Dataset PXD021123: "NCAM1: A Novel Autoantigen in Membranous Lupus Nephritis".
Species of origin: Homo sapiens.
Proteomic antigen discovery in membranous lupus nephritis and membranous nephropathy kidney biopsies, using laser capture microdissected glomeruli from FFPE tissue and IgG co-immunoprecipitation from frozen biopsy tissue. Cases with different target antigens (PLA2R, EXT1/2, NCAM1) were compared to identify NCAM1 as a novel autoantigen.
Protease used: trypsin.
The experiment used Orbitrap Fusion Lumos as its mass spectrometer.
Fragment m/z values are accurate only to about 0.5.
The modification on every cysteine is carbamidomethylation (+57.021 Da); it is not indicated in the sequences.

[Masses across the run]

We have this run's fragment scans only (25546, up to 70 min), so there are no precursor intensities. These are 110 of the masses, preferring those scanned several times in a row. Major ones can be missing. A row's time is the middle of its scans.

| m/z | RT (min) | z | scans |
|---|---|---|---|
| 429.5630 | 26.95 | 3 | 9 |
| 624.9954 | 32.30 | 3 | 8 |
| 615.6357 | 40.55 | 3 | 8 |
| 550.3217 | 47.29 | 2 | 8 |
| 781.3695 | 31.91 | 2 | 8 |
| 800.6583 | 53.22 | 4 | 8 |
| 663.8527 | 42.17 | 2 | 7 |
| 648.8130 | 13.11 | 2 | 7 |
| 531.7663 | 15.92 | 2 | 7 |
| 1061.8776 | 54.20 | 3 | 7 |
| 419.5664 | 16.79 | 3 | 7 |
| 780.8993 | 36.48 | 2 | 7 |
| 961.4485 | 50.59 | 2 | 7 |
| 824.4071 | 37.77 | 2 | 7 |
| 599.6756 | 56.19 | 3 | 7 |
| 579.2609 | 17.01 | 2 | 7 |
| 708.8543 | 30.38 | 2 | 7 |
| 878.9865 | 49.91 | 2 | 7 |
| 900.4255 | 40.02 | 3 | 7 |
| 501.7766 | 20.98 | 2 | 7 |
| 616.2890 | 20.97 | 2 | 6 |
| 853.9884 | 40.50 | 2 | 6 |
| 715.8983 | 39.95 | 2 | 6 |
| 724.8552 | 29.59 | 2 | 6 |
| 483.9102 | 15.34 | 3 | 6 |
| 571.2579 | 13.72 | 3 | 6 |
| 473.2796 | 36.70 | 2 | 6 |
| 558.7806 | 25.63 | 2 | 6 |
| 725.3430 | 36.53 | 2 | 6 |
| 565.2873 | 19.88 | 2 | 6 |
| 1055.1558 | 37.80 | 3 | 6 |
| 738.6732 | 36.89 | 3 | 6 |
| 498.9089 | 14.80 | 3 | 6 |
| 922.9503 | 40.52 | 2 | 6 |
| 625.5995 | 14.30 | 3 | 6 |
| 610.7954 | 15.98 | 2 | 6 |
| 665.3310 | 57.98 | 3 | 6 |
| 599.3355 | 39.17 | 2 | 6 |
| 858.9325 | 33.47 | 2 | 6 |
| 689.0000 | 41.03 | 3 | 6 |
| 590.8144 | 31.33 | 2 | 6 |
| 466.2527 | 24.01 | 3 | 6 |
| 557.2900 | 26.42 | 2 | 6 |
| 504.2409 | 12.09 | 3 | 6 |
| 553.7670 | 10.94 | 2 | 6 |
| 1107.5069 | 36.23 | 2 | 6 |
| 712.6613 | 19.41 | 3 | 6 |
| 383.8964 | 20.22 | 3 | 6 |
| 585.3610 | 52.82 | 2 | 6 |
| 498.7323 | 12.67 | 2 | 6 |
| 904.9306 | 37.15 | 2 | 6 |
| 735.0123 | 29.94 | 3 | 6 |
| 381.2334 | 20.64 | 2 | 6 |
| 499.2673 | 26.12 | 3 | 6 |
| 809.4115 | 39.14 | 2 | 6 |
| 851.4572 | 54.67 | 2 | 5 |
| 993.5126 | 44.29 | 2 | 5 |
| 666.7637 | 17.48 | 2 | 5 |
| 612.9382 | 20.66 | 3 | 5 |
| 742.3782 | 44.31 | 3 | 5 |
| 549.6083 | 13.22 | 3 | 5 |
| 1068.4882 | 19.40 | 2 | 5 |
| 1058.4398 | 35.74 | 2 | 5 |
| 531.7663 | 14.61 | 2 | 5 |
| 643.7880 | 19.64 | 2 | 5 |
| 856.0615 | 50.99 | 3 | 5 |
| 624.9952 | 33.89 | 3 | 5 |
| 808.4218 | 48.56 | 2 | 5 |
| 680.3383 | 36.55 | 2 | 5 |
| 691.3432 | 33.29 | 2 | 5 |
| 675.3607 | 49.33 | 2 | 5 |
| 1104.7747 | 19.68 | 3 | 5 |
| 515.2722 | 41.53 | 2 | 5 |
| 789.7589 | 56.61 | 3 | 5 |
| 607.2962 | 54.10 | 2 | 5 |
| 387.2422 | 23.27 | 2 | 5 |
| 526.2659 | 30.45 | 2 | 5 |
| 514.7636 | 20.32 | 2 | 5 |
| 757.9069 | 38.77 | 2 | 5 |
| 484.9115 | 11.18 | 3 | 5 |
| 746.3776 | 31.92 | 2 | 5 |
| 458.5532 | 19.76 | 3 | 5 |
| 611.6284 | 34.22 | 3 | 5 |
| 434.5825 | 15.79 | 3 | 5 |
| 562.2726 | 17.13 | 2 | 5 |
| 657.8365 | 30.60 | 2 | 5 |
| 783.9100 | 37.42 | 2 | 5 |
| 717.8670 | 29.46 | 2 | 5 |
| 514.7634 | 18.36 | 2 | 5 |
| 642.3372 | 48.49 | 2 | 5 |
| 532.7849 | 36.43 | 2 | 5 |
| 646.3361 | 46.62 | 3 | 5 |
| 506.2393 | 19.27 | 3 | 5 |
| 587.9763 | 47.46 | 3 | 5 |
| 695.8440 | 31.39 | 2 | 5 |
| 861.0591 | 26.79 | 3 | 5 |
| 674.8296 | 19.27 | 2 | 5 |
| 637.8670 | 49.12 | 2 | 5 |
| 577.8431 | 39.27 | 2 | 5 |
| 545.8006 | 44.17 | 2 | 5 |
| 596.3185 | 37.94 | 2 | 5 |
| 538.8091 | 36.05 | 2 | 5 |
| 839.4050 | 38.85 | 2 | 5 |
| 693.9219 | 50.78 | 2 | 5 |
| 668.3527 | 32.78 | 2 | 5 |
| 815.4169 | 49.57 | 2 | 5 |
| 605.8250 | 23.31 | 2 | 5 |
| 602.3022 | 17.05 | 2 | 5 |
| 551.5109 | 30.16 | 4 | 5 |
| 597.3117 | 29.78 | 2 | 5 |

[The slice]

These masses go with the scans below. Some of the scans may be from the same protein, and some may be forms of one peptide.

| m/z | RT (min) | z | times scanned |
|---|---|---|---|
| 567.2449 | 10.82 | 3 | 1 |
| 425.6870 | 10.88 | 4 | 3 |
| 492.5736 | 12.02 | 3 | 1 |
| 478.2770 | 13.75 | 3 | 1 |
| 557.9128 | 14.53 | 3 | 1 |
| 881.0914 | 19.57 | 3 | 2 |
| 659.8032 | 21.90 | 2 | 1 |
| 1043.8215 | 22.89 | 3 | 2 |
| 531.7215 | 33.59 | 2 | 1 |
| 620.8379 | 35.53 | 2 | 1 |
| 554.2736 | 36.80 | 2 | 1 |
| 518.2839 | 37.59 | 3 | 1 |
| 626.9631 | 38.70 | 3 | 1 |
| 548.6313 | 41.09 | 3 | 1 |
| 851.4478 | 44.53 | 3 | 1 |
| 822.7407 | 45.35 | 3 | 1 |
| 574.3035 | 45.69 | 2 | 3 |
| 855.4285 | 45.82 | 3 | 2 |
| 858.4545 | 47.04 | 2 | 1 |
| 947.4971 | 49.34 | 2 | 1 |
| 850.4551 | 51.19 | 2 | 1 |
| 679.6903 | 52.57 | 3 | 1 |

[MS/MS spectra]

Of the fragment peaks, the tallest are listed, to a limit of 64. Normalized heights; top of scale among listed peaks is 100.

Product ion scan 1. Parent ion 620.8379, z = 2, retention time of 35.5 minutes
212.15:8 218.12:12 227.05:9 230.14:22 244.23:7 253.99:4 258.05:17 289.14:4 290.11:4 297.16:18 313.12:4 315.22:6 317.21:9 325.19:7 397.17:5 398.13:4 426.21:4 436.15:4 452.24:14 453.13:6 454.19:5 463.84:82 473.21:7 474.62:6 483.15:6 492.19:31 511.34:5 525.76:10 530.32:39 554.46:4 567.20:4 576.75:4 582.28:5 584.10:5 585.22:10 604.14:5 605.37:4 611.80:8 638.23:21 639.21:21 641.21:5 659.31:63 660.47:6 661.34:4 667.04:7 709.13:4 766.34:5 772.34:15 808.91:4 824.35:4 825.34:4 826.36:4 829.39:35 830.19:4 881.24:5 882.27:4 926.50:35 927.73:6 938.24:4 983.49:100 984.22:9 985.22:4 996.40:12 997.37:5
Peak annotations:
- y(7), 926.50
- y(7) 2+, 463.84
- y(8) +G, 983.49
- y(8) 2+, 492.19
- b(3) +EAG, 258.05
- b(4) +G, 315.22
- b(7) +LPL, 638.23
- y(4)-H2O, 585.22
- b(4)-H2O, 297.16
- a(3), 230.14
- prec-H2O 2+, 611.80
Best candidate: EAGGLPLELWR
ID confidence: moderate, 65%
Other contenders: EAGGPLLELWR, very low, 5%
The peaks leave doubt about the order of one residue pair.
From: F-box only protein 10 (FBXO10, Q9UK96), if the peptide is right

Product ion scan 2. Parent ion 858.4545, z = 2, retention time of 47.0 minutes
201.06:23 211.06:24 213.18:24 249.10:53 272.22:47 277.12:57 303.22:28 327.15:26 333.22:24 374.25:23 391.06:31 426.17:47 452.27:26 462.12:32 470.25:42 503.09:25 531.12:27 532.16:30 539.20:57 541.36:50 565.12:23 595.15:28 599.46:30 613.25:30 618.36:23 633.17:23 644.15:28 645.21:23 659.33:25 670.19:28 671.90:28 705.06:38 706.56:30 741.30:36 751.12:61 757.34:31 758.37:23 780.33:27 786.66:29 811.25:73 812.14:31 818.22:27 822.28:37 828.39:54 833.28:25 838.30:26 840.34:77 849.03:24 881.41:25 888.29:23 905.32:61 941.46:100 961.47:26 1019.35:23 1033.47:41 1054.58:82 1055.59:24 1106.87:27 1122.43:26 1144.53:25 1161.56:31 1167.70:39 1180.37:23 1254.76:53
Peak annotations:
- y(3) +VSK, 333.22
- y(4) +H, 470.25
- y(5) +A, 541.36
- y(7) +SL, 741.30
- y(8) +S, 828.39
- y(9) +L, 941.46
- y(10) +L, 1054.58
- y(11) +L, 1167.70
- y(12) +S, 1254.76
- b(2) +M(+15.99)E, 277.12
- b(3) +N, 391.06
- b(4) +A, 462.12
- b(8), 888.29
- y(4)-H2O, 452.27
- b(5)-H2O, 531.12
- b(5)-NH3, 532.16
- b(6)-H2O, 644.15
- b(7)-H2O, 757.34
- a(2), 249.10
- y(10) iso1, 1055.59
Best candidate: M(+15.99)ENASLLLSSLAHVSK
ID confidence: very high, 99%
From: Podocin (NPHS2, Q9NP85)

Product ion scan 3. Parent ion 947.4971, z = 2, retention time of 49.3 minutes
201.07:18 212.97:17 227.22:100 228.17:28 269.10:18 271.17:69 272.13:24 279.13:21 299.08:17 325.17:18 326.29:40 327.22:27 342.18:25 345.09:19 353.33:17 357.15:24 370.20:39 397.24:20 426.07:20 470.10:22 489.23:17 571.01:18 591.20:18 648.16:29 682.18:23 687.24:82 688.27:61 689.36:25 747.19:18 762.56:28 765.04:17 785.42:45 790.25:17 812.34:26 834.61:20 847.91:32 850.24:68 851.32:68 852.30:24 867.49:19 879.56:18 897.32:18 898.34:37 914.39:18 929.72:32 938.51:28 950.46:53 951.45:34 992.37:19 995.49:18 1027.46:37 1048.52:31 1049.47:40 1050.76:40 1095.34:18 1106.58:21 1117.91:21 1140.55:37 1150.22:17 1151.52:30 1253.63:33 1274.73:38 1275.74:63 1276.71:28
Peak annotations:
- y(5), 648.16
- y(6) +H, 785.42
- y(7) +L, 898.34
- y(8) +E, 1027.46
- y(9) +L, 1140.55
- y(9) 2+, 571.01
- y(10) +L, 1253.63
- y(14) 2+, 812.34
- y(15) 2+ +A, 847.91
- b(3) +AQA, 271.17
- b(4) +V, 370.20
- b(9), 867.49
- a(4) or y(3)-NH3, 342.18
- prec-H2O 2+, 938.51
Best candidate: AQAVVGDLLELHCEALR
ID confidence: very high, 99%
From: Fc receptor-like protein 5 (FCRL5, Q96RD9)

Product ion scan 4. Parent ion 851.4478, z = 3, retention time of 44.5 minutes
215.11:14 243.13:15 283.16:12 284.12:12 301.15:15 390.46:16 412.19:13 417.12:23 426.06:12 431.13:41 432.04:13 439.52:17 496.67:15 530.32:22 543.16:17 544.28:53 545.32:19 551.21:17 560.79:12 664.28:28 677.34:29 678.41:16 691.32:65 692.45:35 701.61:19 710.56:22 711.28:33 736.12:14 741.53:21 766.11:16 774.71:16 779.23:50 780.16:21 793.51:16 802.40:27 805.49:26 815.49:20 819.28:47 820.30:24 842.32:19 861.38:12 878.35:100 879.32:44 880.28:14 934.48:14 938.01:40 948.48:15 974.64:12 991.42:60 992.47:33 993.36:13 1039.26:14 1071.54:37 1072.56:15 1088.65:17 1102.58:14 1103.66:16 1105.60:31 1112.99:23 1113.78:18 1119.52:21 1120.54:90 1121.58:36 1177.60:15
Peak annotations:
- y(6), 779.23
- y(9) +EIV, 1120.54
- y(9) 2+, 560.79
- b(2) +EI, 243.13
- b(10), 1088.65
- b(10)-NH3, 1071.54
- b(13)-H2O 2+, 664.28
- a(2), 215.11
- b(9) 2+ or y(8) 2+, 496.67
- b(8)-NH3 or y(7)-NH3, 861.38
- y(7) or b(8), 878.35
- y(8) or b(9), 991.42
- y(6) iso1, 780.16
- b(10)-NH3 iso1, 1072.56
- y(9) iso1, 1121.58
Best candidate: EILLSNAHIPSVASEIVENM(+15.99)LEK
ID confidence: high, 90%
From: Fibrous sheath-interacting protein 2 (FSIP2, Q5CZC0)

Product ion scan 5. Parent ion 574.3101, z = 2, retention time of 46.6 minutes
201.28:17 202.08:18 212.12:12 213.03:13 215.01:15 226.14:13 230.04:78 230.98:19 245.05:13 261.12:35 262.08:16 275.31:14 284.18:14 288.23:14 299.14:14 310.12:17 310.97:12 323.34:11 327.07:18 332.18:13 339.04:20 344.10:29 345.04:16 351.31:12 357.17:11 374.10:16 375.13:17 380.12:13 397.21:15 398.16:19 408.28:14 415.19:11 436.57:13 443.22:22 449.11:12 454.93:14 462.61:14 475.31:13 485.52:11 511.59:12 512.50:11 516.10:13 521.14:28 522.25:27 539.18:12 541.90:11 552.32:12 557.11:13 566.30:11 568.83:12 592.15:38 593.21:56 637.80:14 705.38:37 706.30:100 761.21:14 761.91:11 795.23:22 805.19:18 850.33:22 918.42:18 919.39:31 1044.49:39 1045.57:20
Peak annotations:
- y(2) +NK, 261.12
- y(3) +L, 374.10
- y(4) +F, 521.14
- y(5) +A, 592.15
- y(6) +L, 705.38
- y(8) +NV, 918.42
- b(2) +ND, 230.04
- b(3) +N, 344.10
- b(4) +V, 443.22
- y(3)-NH3, 357.17
- b(2)-H2O, 212.12
- b(2)-NH3, 213.03
- b(3)-NH3, 327.07
- b(5)-NH3, 539.18
- a(2), 202.08
- a(4), 415.19
Best candidate: NDNVLAFLNK
ID confidence: very high, 99%
From: Fc receptor-like protein 5 (FCRL5, Q96RD9)

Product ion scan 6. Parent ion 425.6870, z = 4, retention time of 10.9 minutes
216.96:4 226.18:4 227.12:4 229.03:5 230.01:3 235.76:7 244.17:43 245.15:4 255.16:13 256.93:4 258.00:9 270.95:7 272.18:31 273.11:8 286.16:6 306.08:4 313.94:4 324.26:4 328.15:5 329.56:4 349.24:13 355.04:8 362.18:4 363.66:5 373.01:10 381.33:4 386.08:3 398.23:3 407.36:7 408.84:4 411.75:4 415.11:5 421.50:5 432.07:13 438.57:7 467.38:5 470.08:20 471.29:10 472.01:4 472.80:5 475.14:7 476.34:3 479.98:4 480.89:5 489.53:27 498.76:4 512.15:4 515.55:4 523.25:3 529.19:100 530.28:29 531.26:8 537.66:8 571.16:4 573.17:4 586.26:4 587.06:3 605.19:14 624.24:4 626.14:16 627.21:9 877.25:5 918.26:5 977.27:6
Peak annotations:
- y(2) +PR, 272.18
- y(3) +C, 432.07
- y(4) +P, 529.19
- y(5) +P, 626.14
- b(2) +DQ, 244.17
- b(3) +E, 373.01
- b(9) 2+, 537.66
- y(2)-NH3, 255.16
- b(3)-H2O, 355.04
- y(8)-NH3 2+ or y(8)-H2O 2+, 470.08
- y(4) iso1, 530.28
Best candidate: DQEEIEDQSPPCPR
ID confidence: very high, 99%
From: NBPF family member NBPF4 (NBPF4, Q96M43) (or a close relative)

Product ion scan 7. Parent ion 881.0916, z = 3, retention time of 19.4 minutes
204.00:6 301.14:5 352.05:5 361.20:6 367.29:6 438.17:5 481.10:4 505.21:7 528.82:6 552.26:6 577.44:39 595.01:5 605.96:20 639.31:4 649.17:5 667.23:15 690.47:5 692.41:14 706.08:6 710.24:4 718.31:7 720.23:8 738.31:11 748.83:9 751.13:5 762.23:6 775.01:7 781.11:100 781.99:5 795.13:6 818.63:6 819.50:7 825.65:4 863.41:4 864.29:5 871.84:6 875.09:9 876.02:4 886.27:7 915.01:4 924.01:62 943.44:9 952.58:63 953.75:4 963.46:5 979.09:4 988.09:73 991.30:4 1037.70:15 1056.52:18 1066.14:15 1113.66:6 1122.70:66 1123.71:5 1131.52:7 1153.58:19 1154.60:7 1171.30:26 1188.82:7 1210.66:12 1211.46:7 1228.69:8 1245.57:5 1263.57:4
Peak annotations:
- y(3) +GER, 361.20
- y(9), 943.44
- y(10) +P(+15.99), 1056.52
- y(10) 2+, 528.82
- y(11) +P, 1153.58
- y(11) 2+, 577.44
- y(12) +G, 1210.66
- y(12) 2+, 605.96
- y(15) 2+ +GPA, 718.31
- y(20) 2+, 924.01
- y(21) 2+ +G, 952.58
- y(22) 2+ +A, 988.09
- y(23) 2+ +V, 1037.70
- y(23) 3+, 692.41
- y(24) 2+ +G, 1066.14
- y(25) 2+ +P(+15.99), 1122.70
- y(25) 3+, 748.83
- y(26) 2+ +P, 1171.30
- y(26) 3+, 781.11
- b(4), 301.14
- b(8), 667.23
- b(9) +A, 738.31
- b(16), 1263.57
- b(9)-H2O, 720.23
- b(16)-H2O, 1245.57
- a(8), 639.31
- prec-H2O 3+, 875.09
- y(11) iso1, 1154.60
- y(12) iso1, 1211.46
Best candidate: GEGGPP(+15.99)GVAGPP(+15.99)GGSGPAGPP(+15.99)GP(+15.99)QGVKGER
ID confidence: low, 40%
From: Collagen alpha-1(III) chain (COL3A1, P02461), if the peptide is right

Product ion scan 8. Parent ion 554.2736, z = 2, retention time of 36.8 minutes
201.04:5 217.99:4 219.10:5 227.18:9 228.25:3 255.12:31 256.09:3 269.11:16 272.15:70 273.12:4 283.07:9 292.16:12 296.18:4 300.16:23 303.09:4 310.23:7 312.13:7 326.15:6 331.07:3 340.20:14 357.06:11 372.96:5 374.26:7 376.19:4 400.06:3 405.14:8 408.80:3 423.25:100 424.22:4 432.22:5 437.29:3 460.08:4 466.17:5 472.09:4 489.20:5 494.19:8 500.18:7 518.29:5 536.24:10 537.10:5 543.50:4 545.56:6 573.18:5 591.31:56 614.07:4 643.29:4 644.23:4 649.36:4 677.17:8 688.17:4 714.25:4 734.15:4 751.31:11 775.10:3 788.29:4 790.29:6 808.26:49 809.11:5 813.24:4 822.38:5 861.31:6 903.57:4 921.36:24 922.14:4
Peak annotations:
- y(2) +RR, 331.07
- y(5) +CEG, 677.17
- y(6) +M, 808.26
- y(7) +L, 921.36
- b(3) +VSL, 300.16
- b(5) +MC, 591.31
- y(4)-NH3, 500.18
- y(6)-H2O, 790.29
- b(3)-NH3, 283.07
- b(5)-H2O, 573.18
- a(3), 272.15
- y(6) iso1, 809.11
Best candidate: VSLMCEGRR
ID confidence: high, 90%
From: Synaptotagmin-10 (SYT10, Q6XYQ8)

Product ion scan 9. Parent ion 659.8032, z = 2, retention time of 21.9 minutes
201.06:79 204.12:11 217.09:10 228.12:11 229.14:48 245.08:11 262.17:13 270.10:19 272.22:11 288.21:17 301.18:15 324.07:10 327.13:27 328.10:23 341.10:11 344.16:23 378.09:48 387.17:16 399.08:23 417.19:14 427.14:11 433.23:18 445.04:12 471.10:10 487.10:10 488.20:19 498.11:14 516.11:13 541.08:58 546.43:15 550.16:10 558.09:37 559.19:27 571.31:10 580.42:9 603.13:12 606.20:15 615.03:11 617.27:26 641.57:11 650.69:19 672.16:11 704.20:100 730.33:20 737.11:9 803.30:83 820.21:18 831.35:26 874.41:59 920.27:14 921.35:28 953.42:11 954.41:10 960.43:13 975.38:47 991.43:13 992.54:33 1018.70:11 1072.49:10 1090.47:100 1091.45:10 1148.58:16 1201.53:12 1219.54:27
Peak annotations:
- y(2) +SR, 262.17
- y(5) +SSN, 550.16
- y(11), 1090.47
- b(2) +(+42.01)-EG, 229.14
- b(5) +GGK, 471.10
- y(2)-NH3, 245.08
- y(8)-NH3, 831.35
- y(11)-H2O, 1072.49
- a(2), 201.06
- prec-H2O 2+, 650.69
- y(11) iso1, 1091.45
Best candidate: (+42.01)-EGGGKPNSSSNSR
ID confidence: high, 90%
From: Potassium/sodium hyperpolarization-activated cyclic nucleotide-gated channel 1 (HCN1, O60741)

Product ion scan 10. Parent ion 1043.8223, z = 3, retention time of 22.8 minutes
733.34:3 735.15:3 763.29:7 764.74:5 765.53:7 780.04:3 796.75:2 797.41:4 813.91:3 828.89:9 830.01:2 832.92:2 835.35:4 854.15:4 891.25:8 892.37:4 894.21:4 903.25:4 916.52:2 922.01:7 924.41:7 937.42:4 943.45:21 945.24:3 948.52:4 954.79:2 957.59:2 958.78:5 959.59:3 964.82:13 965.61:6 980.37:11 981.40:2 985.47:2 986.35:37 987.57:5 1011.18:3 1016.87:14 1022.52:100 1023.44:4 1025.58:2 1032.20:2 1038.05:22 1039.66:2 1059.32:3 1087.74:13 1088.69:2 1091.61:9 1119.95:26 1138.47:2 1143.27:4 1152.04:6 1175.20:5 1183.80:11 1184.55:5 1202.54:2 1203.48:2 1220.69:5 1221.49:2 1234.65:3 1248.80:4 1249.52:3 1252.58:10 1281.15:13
Peak annotations:
- y(20) 2+, 1025.58
- y(24) 2+, 1281.15
- b(19) 2+, 1119.95
- b(20) 2+ +K, 1183.80
- y(10)-NH3, 1022.52
- prec-H2O 3+, 1038.05
- y(10)-NH3 iso1, 1023.44
Best candidate: CTM(+15.99)CRAQRPSGTIITEDPFKSGSSDVGR
ID confidence: high, 90%
From: Ubiquitin thioesterase ZRANB1 (ZRANB1, Q9UGI0)

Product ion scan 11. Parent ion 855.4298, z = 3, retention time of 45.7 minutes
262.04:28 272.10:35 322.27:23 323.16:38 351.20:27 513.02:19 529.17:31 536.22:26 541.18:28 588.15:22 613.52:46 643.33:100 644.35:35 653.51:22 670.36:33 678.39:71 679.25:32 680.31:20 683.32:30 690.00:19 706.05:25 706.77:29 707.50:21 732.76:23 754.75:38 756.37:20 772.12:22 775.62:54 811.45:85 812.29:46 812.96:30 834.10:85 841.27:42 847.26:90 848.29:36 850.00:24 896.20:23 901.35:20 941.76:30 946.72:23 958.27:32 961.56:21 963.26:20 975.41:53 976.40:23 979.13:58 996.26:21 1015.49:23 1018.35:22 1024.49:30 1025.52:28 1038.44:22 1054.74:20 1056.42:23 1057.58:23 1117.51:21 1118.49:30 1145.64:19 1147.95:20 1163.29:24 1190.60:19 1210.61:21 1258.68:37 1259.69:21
Peak annotations: no ion series assigned
Best candidate: none found

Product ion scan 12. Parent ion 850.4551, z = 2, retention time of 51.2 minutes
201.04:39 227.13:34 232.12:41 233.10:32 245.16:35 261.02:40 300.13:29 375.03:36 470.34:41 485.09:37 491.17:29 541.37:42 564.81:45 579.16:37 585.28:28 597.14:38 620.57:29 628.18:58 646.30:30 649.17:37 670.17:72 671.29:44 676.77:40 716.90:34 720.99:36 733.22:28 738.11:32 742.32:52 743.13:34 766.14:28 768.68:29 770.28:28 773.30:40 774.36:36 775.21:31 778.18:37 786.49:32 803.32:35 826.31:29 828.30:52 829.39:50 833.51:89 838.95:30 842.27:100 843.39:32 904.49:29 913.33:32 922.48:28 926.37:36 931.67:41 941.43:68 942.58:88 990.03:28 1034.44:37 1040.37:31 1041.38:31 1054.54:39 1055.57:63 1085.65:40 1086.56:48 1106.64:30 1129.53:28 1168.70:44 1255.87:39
Relative to scan 2, the neutral mass is about 16.00 Da lighter. Shared peaks include that scan's y(4), y(5), y(8), y(9) and y(10). Moved by the same mass: scan 2's b(2) to 261.02, b(3) to 375.03.
Peak annotations:
- y(4), 470.34
- y(5) +A, 541.37
- y(8) +SSL, 828.30
- y(9) +L, 941.43
- y(10) +L, 1054.54
- b(2) +ME, 261.02
- b(3) +N, 375.03
- b(6) +ASL, 646.30
- b(7)-NH3, 742.32
- b(6)-H2O or y(12) 2+, 628.18
Best candidate: MENASLLLSSLAHVSK
ID confidence: very high, 99%
From: Podocin (NPHS2, Q9NP85)

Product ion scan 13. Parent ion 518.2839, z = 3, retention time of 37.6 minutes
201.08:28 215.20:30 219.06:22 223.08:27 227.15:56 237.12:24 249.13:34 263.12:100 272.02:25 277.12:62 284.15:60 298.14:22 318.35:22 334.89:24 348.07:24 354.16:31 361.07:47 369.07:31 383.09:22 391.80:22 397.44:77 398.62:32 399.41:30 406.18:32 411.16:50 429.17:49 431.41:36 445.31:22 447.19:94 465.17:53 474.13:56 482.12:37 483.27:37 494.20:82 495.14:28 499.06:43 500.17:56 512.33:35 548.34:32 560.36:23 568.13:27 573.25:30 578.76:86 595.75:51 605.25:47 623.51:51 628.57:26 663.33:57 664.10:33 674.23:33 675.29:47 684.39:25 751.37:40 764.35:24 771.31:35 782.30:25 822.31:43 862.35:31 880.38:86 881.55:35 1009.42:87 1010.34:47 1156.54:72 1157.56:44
Peak annotations:
- y(2) +HK, 284.15
- y(4) +PL, 494.20
- y(5) +E, 623.51
- y(6) +Q, 751.37
- y(7) +E, 880.38
- y(8) +E, 1009.42
- y(10) 2+ +VF, 628.57
- b(2) +LI, 227.15
- b(3) +A, 298.14
- y(3) or b(4), 397.44
- y(9) 2+ or b(10) 2+, 578.76
- y(9) or b(10), 1156.54
- prec-H2O 3+, 512.33
- y(4) iso1, 495.14
- y(7) iso1, 881.55
- y(8) iso1, 1010.34
Best candidate: LIAVFEEQEPLHK
ID confidence: very high, 99%
From: Partitioning defective 3 homolog B (PARD3B, Q8TEW8)

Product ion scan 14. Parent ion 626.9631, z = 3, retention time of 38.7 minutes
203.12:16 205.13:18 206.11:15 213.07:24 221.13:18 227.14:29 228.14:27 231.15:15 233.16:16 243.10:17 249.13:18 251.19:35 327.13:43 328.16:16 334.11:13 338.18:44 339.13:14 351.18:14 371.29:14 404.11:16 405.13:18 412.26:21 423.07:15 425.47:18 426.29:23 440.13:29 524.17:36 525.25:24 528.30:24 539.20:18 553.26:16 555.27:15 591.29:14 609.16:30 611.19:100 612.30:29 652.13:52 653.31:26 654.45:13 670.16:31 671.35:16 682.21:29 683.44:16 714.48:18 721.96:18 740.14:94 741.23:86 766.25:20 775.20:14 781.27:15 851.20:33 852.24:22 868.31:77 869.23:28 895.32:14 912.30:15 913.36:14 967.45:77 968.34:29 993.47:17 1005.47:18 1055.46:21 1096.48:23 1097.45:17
Peak annotations:
- y(2) +YR, 338.18
- y(4) +GE, 524.17
- y(5) +S, 611.19
- y(6) +E, 740.14
- y(7) +Q, 868.31
- y(8) +V, 967.45
- y(9) +E, 1096.48
- b(2) +ET, 231.15
- b(6), 670.16
- b(8) +LE, 912.30
- b(5)-H2O, 539.20
- b(7)-NH3, 766.25
- a(2), 203.12
- y(5) iso1, 612.30
- b(6) iso1, 671.35
- y(7) iso1, 869.23
- y(8) iso1, 968.34
- y(9) iso1, 1097.45
Best candidate: ETPDNILEVQESGEYR
ID confidence: very high, 99%
From: Fc receptor-like protein 5 (FCRL5, Q96RD9)

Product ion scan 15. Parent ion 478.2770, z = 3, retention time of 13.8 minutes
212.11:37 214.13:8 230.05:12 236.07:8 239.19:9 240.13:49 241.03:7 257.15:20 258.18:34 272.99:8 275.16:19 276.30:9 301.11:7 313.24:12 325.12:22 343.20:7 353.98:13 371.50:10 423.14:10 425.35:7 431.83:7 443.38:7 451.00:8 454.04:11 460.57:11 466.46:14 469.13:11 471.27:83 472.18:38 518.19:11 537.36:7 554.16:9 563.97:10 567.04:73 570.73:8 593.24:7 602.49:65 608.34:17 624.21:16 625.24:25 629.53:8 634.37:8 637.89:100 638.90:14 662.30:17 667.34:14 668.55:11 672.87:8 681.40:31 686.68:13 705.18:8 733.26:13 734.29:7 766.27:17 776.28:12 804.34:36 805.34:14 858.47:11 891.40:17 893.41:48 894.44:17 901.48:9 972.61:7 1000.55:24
Peak annotations:
- y(2) +QK, 275.16
- y(4) +PV, 471.27
- y(4) 2+, 236.07
- y(6) +PV, 667.34
- y(8) +PE, 893.41
- y(9) 2+ +K(+14.02), 518.19
- y(10) 2+ +P, 567.04
- y(11) 2+ +A, 602.49
- y(12) 2+ +A, 637.89
- y(13) 2+ +S, 681.40
- b(3) +ASA, 230.05
- b(4) +A, 301.11
- b(8), 766.27
- y(2)-H2O, 257.15
- y(11)-H2O 2+, 593.24
- b(3)-H2O, 212.11
- b(9)-H2O 2+, 423.14
- b(12)-H2O 2+, 570.73
- y(8) iso1, 894.44
Best candidate: ASAAPK(+14.02)PEPVPVQK
ID confidence: high, 85%
From: PDZ and LIM domain protein 5 (PDLIM5, Q96HC4)

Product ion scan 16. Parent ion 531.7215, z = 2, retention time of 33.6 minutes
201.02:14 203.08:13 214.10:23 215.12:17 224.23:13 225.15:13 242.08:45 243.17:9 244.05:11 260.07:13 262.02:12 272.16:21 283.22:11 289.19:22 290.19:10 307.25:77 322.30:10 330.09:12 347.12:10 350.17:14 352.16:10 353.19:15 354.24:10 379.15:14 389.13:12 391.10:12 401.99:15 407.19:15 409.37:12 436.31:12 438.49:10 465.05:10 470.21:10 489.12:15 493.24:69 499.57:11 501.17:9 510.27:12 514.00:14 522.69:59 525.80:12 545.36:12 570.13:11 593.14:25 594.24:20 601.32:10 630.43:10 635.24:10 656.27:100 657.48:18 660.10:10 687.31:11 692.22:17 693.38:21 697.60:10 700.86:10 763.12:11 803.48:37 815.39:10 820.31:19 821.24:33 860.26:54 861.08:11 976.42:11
Peak annotations:
- y(2) +CK, 307.25
- y(3) +W, 493.24
- y(4) +Y, 656.27
- y(5) +F, 803.48
- y(6) +G, 860.26
- b(2) +DS, 203.08
- b(3) +G, 260.07
- b(4) +F, 407.19
- b(5) +Y, 570.13
- y(2)-H2O, 289.19
- b(3)-H2O, 242.08
- b(4)-H2O, 389.13
- prec-H2O 2+, 522.69
- y(6) iso1, 861.08
Best candidate: DSGFYWCK
ID confidence: very high, 99%
From: Fc receptor-like protein 5 (FCRL5, Q96RD9)

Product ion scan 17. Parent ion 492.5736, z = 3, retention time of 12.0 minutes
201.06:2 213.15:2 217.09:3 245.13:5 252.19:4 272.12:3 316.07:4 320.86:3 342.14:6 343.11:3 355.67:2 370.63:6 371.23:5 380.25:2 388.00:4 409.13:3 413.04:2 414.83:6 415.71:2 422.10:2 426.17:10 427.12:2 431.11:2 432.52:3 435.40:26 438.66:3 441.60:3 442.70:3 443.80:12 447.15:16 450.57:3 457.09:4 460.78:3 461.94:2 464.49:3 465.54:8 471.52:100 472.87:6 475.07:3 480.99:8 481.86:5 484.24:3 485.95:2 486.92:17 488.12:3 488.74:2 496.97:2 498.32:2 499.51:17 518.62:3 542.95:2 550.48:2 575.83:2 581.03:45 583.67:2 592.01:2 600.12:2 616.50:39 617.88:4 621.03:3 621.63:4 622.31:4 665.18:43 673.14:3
Peak annotations:
- y(2) +PR, 272.12
- y(4) +PG, 426.17
- y(8) 2+, 435.40
- y(9) 2+ +Q, 499.51
- y(10) 2+ +Y, 581.03
- y(11) 2+ +A, 616.50
- y(12) 2+ +P, 665.18
- y(12) 3+, 443.80
- b(2) +M(+15.99)P, 245.13
- b(3) +A, 316.07
- prec-H2O 3+, 486.92
- y(4) iso1, 427.12
Best candidate: M(+15.99)PAYQETGRPGPR
ID confidence: very high, 99%
From: Partitioning defective 3 homolog B (PARD3B, Q8TEW8)

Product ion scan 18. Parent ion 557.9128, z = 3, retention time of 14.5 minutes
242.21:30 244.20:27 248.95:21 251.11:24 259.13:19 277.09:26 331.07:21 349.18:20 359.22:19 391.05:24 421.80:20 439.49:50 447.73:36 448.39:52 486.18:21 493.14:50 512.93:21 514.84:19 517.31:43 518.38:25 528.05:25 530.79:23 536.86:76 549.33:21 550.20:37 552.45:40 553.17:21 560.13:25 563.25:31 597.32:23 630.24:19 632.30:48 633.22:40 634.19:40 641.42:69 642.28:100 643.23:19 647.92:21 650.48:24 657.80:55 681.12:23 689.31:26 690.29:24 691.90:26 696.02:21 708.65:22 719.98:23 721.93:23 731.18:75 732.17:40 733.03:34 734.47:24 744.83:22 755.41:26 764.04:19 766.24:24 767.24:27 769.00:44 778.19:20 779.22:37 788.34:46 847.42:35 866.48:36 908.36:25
Peak annotations:
- y(3) +PSR, 359.22
- y(5) +AS, 517.31
- y(6) +D, 632.30
- y(7) +V, 731.18
- y(12) 2+, 641.42
- b(2) +M(+15.99)E, 277.09
- b(3) +N, 391.05
- b(7) 2+, 421.80
- b(2)-H2O or y(5) 2+, 259.13
- y(7) iso1, 732.17
Best candidate: M(+15.99)ENPGCHVVDASPSR
ID confidence: very high, 98%
From: UMP-CMP kinase 2, mitochondrial (CMPK2, Q5EBM0)

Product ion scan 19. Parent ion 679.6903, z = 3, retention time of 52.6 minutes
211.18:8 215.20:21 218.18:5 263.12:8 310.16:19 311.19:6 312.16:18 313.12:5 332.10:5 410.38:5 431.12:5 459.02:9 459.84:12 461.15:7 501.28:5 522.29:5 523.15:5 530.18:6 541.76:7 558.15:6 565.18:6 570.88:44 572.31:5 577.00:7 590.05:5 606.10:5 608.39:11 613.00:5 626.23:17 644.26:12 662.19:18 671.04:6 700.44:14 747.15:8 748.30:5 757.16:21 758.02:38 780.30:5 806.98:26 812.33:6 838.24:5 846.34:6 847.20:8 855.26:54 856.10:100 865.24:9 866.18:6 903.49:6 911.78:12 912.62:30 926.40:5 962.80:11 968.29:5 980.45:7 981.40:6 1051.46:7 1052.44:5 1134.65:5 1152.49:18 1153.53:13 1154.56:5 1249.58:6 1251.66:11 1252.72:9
Peak annotations: no ion series assigned
Best candidate: no reliable match

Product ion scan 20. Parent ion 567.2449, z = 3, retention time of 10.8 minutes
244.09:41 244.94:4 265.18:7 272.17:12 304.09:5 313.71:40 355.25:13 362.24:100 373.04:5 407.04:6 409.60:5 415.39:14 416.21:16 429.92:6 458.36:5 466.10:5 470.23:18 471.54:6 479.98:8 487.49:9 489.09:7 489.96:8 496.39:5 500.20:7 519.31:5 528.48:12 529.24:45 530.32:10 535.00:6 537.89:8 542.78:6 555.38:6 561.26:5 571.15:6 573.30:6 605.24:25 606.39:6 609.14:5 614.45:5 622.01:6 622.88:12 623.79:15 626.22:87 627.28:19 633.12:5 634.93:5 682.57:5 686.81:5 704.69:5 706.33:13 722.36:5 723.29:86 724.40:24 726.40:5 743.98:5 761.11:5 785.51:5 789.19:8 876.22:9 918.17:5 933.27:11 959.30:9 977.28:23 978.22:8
Same neutral mass as scan 6, in a different charge state and at about the same time. The peaks in common include that scan's b(2), b(3), b(9) 2+, y(2), y(4) and y(5).
Peak annotations:
- y(2) +PR, 272.17
- y(4) +PC, 529.24
- y(5) +P, 626.22
- y(5) 2+, 313.71
- b(2) +DQ, 244.09
- b(3) +E, 373.04
- b(9) 2+, 537.89
- b(11) 2+ +PP, 634.93
- b(3)-H2O, 355.25
- y(4) iso1, 530.32
- y(5) iso1, 627.28
Best candidate: DQEEIEDQSPPCPR
ID confidence: very high, 98%
From: NBPF family member NBPF4 (NBPF4, Q96M43) (or a close relative)

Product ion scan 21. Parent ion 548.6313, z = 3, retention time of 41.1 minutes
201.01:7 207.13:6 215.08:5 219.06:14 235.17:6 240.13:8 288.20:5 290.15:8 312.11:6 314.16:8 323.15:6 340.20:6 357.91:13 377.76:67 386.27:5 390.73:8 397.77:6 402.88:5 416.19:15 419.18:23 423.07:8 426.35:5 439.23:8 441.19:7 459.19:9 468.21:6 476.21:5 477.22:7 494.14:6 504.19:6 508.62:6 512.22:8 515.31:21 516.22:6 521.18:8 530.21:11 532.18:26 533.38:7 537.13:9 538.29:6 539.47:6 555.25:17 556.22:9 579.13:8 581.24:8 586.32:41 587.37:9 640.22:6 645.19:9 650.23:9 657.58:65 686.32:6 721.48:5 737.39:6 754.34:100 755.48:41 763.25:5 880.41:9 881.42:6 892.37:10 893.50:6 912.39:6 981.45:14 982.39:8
Peak annotations:
- y(2) +LR, 288.20
- y(3) +Q, 416.19
- y(4) +V, 515.31
- y(5) +A, 586.32
- y(6) +A, 657.58
- y(7) +P, 754.34
- y(7) 2+, 377.76
- y(9) +GT, 912.39
- b(2) +M(+15.99)A, 219.06
- b(3) +A, 290.15
- b(5) +EI, 532.18
- b(6) +L, 645.19
- b(11) 2+, 530.21
- y(7)-NH3, 737.39
- b(2)-H2O, 201.01
- a(5), 504.19
- b(4) or y(8)-H2O 2+, 419.18
- y(4) iso1, 516.22
- y(5) iso1, 587.37
- y(7) iso1, 755.48
Best candidate: M(+15.99)AAEILSGTPAAVQLR
ID confidence: very high, 99%
From: Podocin (NPHS2, Q9NP85)

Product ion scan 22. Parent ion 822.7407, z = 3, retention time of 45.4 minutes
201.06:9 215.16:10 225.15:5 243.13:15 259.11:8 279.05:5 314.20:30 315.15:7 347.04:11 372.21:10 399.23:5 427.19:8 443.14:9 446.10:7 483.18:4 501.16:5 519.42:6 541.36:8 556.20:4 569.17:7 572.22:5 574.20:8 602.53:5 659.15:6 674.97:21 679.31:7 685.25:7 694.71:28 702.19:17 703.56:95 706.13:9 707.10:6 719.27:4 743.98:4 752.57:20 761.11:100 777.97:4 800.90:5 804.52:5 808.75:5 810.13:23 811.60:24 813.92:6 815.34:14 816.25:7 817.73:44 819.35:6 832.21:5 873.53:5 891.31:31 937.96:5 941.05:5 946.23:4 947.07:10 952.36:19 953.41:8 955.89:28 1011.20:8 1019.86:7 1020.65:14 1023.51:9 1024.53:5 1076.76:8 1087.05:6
Peak annotations:
- y(3) +GDR, 347.04
- y(4) +V, 446.10
- y(5) +Q, 574.20
- y(6) +Q, 702.19
- y(7) +I, 815.34
- y(8) +H, 952.36
- y(9) +A, 1023.51
- y(10) 2+ +N, 569.17
- y(12) 2+ +PN, 674.97
- y(13) 2+ +G, 703.56
- y(20) 3+, 761.11
- b(4), 443.14
- b(5) +E, 572.22
- b(17) 2+, 947.07
- y(5)-H2O, 556.20
- y(6)-NH3, 685.25
- y(13)-NH3 2+ or y(13)-H2O 2+, 694.71
- b(15)-H2O 2+ or b(15)-NH3 2+, 817.73
- y(8) iso1, 953.41
- y(9) iso1, 1024.53
Best candidate: VSE(+14.02)LEDFINGPNNAHIQQVGDR
ID confidence: low, 40%
Other contenders: VSELE(+14.02)DFINGPNNAHIQQVGDR, very low, 25%; VSELED(+14.02)FINGPNNAHIQQVGDR, very low, 10%
The site of the modification is ambiguous.
From: Clathrin heavy chain 2 (CLTCL1, P53675), if the peptide is right

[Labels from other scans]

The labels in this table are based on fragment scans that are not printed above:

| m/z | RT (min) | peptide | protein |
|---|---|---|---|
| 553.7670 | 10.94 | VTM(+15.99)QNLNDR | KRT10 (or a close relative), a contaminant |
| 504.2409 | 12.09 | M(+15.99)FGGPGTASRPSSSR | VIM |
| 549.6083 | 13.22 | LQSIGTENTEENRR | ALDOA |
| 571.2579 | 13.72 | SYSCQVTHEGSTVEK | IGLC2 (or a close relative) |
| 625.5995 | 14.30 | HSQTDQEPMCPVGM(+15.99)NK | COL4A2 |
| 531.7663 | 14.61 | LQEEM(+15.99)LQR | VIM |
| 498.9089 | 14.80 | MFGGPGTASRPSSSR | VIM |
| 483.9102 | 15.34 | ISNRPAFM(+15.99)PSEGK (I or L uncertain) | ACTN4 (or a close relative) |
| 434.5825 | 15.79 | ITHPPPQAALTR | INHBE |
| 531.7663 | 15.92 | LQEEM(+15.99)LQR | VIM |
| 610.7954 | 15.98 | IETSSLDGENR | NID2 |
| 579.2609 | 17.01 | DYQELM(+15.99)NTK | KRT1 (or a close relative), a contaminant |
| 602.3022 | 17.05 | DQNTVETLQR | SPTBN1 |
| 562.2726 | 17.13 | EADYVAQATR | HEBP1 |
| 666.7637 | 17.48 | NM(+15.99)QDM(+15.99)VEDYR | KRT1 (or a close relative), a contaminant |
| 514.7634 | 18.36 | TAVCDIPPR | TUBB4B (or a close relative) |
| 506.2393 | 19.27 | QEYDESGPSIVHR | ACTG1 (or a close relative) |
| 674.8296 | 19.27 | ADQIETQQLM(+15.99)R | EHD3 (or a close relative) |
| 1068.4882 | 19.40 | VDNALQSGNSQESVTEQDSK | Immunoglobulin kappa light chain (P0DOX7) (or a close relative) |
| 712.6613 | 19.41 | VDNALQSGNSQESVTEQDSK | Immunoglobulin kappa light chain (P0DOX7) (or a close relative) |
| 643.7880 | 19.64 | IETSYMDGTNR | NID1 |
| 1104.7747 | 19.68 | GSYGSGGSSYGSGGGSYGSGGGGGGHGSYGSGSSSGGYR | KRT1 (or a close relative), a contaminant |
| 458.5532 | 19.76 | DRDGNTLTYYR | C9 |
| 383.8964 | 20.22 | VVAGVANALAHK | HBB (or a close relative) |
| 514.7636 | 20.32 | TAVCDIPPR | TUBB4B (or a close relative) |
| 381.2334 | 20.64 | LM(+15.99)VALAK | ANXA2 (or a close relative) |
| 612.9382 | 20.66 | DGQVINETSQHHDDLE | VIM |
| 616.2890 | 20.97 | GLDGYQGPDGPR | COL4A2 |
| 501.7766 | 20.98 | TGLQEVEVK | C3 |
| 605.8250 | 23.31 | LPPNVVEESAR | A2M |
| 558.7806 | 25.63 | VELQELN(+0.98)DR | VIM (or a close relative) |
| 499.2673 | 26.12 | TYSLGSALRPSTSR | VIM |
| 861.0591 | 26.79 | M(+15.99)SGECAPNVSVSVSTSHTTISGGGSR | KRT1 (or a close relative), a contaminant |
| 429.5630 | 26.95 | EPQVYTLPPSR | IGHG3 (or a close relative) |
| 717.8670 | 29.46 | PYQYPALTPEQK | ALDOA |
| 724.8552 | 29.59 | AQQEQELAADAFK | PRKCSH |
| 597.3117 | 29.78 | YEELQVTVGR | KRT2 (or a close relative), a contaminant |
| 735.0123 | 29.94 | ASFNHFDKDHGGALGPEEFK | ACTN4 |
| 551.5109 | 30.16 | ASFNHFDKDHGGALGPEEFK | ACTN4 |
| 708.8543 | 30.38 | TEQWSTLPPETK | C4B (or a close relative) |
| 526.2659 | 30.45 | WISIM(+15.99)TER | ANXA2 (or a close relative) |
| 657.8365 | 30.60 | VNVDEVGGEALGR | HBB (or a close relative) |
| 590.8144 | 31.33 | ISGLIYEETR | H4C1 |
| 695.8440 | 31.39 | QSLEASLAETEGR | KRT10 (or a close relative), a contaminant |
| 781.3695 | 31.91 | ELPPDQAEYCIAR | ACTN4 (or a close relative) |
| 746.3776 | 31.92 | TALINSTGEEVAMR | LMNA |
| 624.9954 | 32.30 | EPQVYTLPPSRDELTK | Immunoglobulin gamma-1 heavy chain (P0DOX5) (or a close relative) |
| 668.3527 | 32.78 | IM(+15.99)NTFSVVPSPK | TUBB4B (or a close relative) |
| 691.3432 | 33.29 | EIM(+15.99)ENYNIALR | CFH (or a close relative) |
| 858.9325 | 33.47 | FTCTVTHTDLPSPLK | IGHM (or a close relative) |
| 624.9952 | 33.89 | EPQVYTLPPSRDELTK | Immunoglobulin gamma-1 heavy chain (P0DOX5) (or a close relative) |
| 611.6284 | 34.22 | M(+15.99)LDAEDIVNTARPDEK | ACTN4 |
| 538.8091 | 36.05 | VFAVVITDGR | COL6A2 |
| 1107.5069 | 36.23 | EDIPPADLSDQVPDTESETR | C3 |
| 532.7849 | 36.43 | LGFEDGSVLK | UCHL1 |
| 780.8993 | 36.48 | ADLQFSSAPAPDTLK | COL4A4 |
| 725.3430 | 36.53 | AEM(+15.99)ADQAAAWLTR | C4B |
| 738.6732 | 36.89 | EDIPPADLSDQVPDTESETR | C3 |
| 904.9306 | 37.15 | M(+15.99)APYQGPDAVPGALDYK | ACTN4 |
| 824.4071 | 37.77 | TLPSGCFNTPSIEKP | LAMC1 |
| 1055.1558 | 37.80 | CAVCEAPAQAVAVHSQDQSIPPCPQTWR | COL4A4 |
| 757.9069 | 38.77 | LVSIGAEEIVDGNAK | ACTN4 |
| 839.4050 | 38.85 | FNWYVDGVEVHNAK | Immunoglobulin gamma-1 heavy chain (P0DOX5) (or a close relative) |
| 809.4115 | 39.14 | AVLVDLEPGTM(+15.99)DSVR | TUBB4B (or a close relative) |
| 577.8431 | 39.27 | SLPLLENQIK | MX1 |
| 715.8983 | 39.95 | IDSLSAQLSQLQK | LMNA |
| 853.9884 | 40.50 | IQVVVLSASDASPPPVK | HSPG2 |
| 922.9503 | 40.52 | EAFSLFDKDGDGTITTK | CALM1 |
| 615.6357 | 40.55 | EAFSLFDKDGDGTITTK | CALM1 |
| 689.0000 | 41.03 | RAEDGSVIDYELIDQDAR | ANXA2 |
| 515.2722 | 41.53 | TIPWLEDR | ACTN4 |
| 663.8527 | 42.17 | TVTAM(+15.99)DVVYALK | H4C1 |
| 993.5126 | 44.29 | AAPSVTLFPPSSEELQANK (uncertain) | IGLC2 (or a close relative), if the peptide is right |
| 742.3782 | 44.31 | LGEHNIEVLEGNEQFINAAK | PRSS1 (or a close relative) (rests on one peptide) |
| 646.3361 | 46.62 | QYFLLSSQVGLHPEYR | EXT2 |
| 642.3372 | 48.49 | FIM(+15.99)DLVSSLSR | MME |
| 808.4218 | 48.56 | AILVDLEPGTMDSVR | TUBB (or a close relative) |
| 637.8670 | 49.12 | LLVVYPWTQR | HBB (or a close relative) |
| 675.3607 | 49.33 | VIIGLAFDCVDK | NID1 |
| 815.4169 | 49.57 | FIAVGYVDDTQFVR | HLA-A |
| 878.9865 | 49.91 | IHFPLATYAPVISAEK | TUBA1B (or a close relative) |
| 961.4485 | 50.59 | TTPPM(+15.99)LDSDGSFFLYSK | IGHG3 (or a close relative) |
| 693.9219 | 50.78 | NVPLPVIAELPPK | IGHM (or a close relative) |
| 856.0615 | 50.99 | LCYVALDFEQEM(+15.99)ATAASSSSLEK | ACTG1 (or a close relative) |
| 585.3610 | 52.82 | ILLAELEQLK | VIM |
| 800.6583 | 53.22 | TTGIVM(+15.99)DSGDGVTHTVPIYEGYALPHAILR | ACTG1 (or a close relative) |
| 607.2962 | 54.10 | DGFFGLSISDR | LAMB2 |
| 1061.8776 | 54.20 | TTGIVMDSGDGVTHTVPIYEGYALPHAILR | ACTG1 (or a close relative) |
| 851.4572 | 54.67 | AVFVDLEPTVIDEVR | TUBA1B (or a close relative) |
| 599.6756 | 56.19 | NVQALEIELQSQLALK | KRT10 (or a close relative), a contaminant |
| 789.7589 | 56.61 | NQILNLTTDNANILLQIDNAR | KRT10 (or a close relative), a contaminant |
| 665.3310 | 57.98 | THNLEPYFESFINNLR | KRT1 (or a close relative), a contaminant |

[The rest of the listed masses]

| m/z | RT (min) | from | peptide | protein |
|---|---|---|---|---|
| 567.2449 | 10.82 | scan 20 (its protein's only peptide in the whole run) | DQEEIEDQSPPCPR | NBPF4 (or a close relative) (rests on one peptide) |
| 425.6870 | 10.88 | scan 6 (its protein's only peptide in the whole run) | DQEEIEDQSPPCPR | NBPF4 (or a close relative) (rests on one peptide) |
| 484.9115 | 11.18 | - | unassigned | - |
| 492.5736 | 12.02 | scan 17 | M(+15.99)PAYQETGRPGPR | PARD3B |
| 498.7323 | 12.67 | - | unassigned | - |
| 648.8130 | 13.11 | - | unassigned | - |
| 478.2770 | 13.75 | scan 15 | ASAAPK(+14.02)PEPVPVQK | PDLIM5 |
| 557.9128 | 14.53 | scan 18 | M(+15.99)ENPGCHVVDASPSR | CMPK2 |
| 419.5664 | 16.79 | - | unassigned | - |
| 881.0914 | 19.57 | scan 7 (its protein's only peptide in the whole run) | GEGGPP(+15.99)GVAGPP(+15.99)GGSGPAGPP(+15.99)GP(+15.99)QGVKGER (only a guess) | COL3A1, if the peptide is right (rests on one peptide) |
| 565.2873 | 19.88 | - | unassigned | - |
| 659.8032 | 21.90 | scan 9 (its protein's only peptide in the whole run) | (+42.01)-EGGGKPNSSSNSR | HCN1 (rests on one peptide) |
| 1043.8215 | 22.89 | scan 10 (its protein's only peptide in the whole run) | CTM(+15.99)CRAQRPSGTIITEDPFKSGSSDVGR | ZRANB1 (rests on one peptide) |
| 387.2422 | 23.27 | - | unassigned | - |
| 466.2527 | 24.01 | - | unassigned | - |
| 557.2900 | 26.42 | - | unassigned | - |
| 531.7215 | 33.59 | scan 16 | DSGFYWCK | FCRL5 |
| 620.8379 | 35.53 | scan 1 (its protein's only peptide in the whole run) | EAGGLPLELWR (uncertain) | FBXO10, if the peptide is right (rests on one peptide) |
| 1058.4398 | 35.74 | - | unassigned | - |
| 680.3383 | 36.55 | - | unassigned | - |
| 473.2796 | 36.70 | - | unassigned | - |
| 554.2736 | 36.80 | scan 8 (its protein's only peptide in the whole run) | VSLMCEGRR | SYT10 (rests on one peptide) |
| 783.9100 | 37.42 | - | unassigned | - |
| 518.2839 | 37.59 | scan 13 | LIAVFEEQEPLHK | PARD3B |
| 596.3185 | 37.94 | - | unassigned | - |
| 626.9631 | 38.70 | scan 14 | ETPDNILEVQESGEYR | FCRL5 |
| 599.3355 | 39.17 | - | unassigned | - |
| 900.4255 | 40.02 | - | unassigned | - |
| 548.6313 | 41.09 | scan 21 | M(+15.99)AAEILSGTPAAVQLR | NPHS2 |
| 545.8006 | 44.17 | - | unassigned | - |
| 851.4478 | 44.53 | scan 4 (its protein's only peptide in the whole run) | EILLSNAHIPSVASEIVENM(+15.99)LEK | FSIP2 (rests on one peptide) |
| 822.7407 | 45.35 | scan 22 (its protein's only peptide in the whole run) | VSE(+14.02)LEDFINGPNNAHIQQVGDR (only a guess) | CLTCL1, if the peptide is right (rests on one peptide) |
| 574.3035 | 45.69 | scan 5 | NDNVLAFLNK | FCRL5 |
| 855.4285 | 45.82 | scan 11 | unassigned | - |
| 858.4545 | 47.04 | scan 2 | M(+15.99)ENASLLLSSLAHVSK | NPHS2 |
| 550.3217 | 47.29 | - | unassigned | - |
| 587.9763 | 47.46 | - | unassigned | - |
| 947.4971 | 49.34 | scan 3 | AQAVVGDLLELHCEALR | FCRL5 |
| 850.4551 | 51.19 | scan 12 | MENASLLLSSLAHVSK | NPHS2 |
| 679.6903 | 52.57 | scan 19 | unassigned | - |

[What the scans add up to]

- Scans 2, 12 and 21: 2 peptides of Podocin (NPHS2, Q9NP85). These scans cover residues 197-212 and 307-322 of its 383 residues.
- Scans 3, 5, 14 and 16: 4 peptides of Fc receptor-like protein 5 (FCRL5, Q96RD9). These scans cover residues 69-84, 138-147, 254-261 and 668-684 of its 977 residues.
- Scans 13 and 17: 2 peptides of Partitioning defective 3 homolog B (PARD3B, Q8TEW8). These scans cover residues 75-87 and 1169-1181 of its 1205 residues.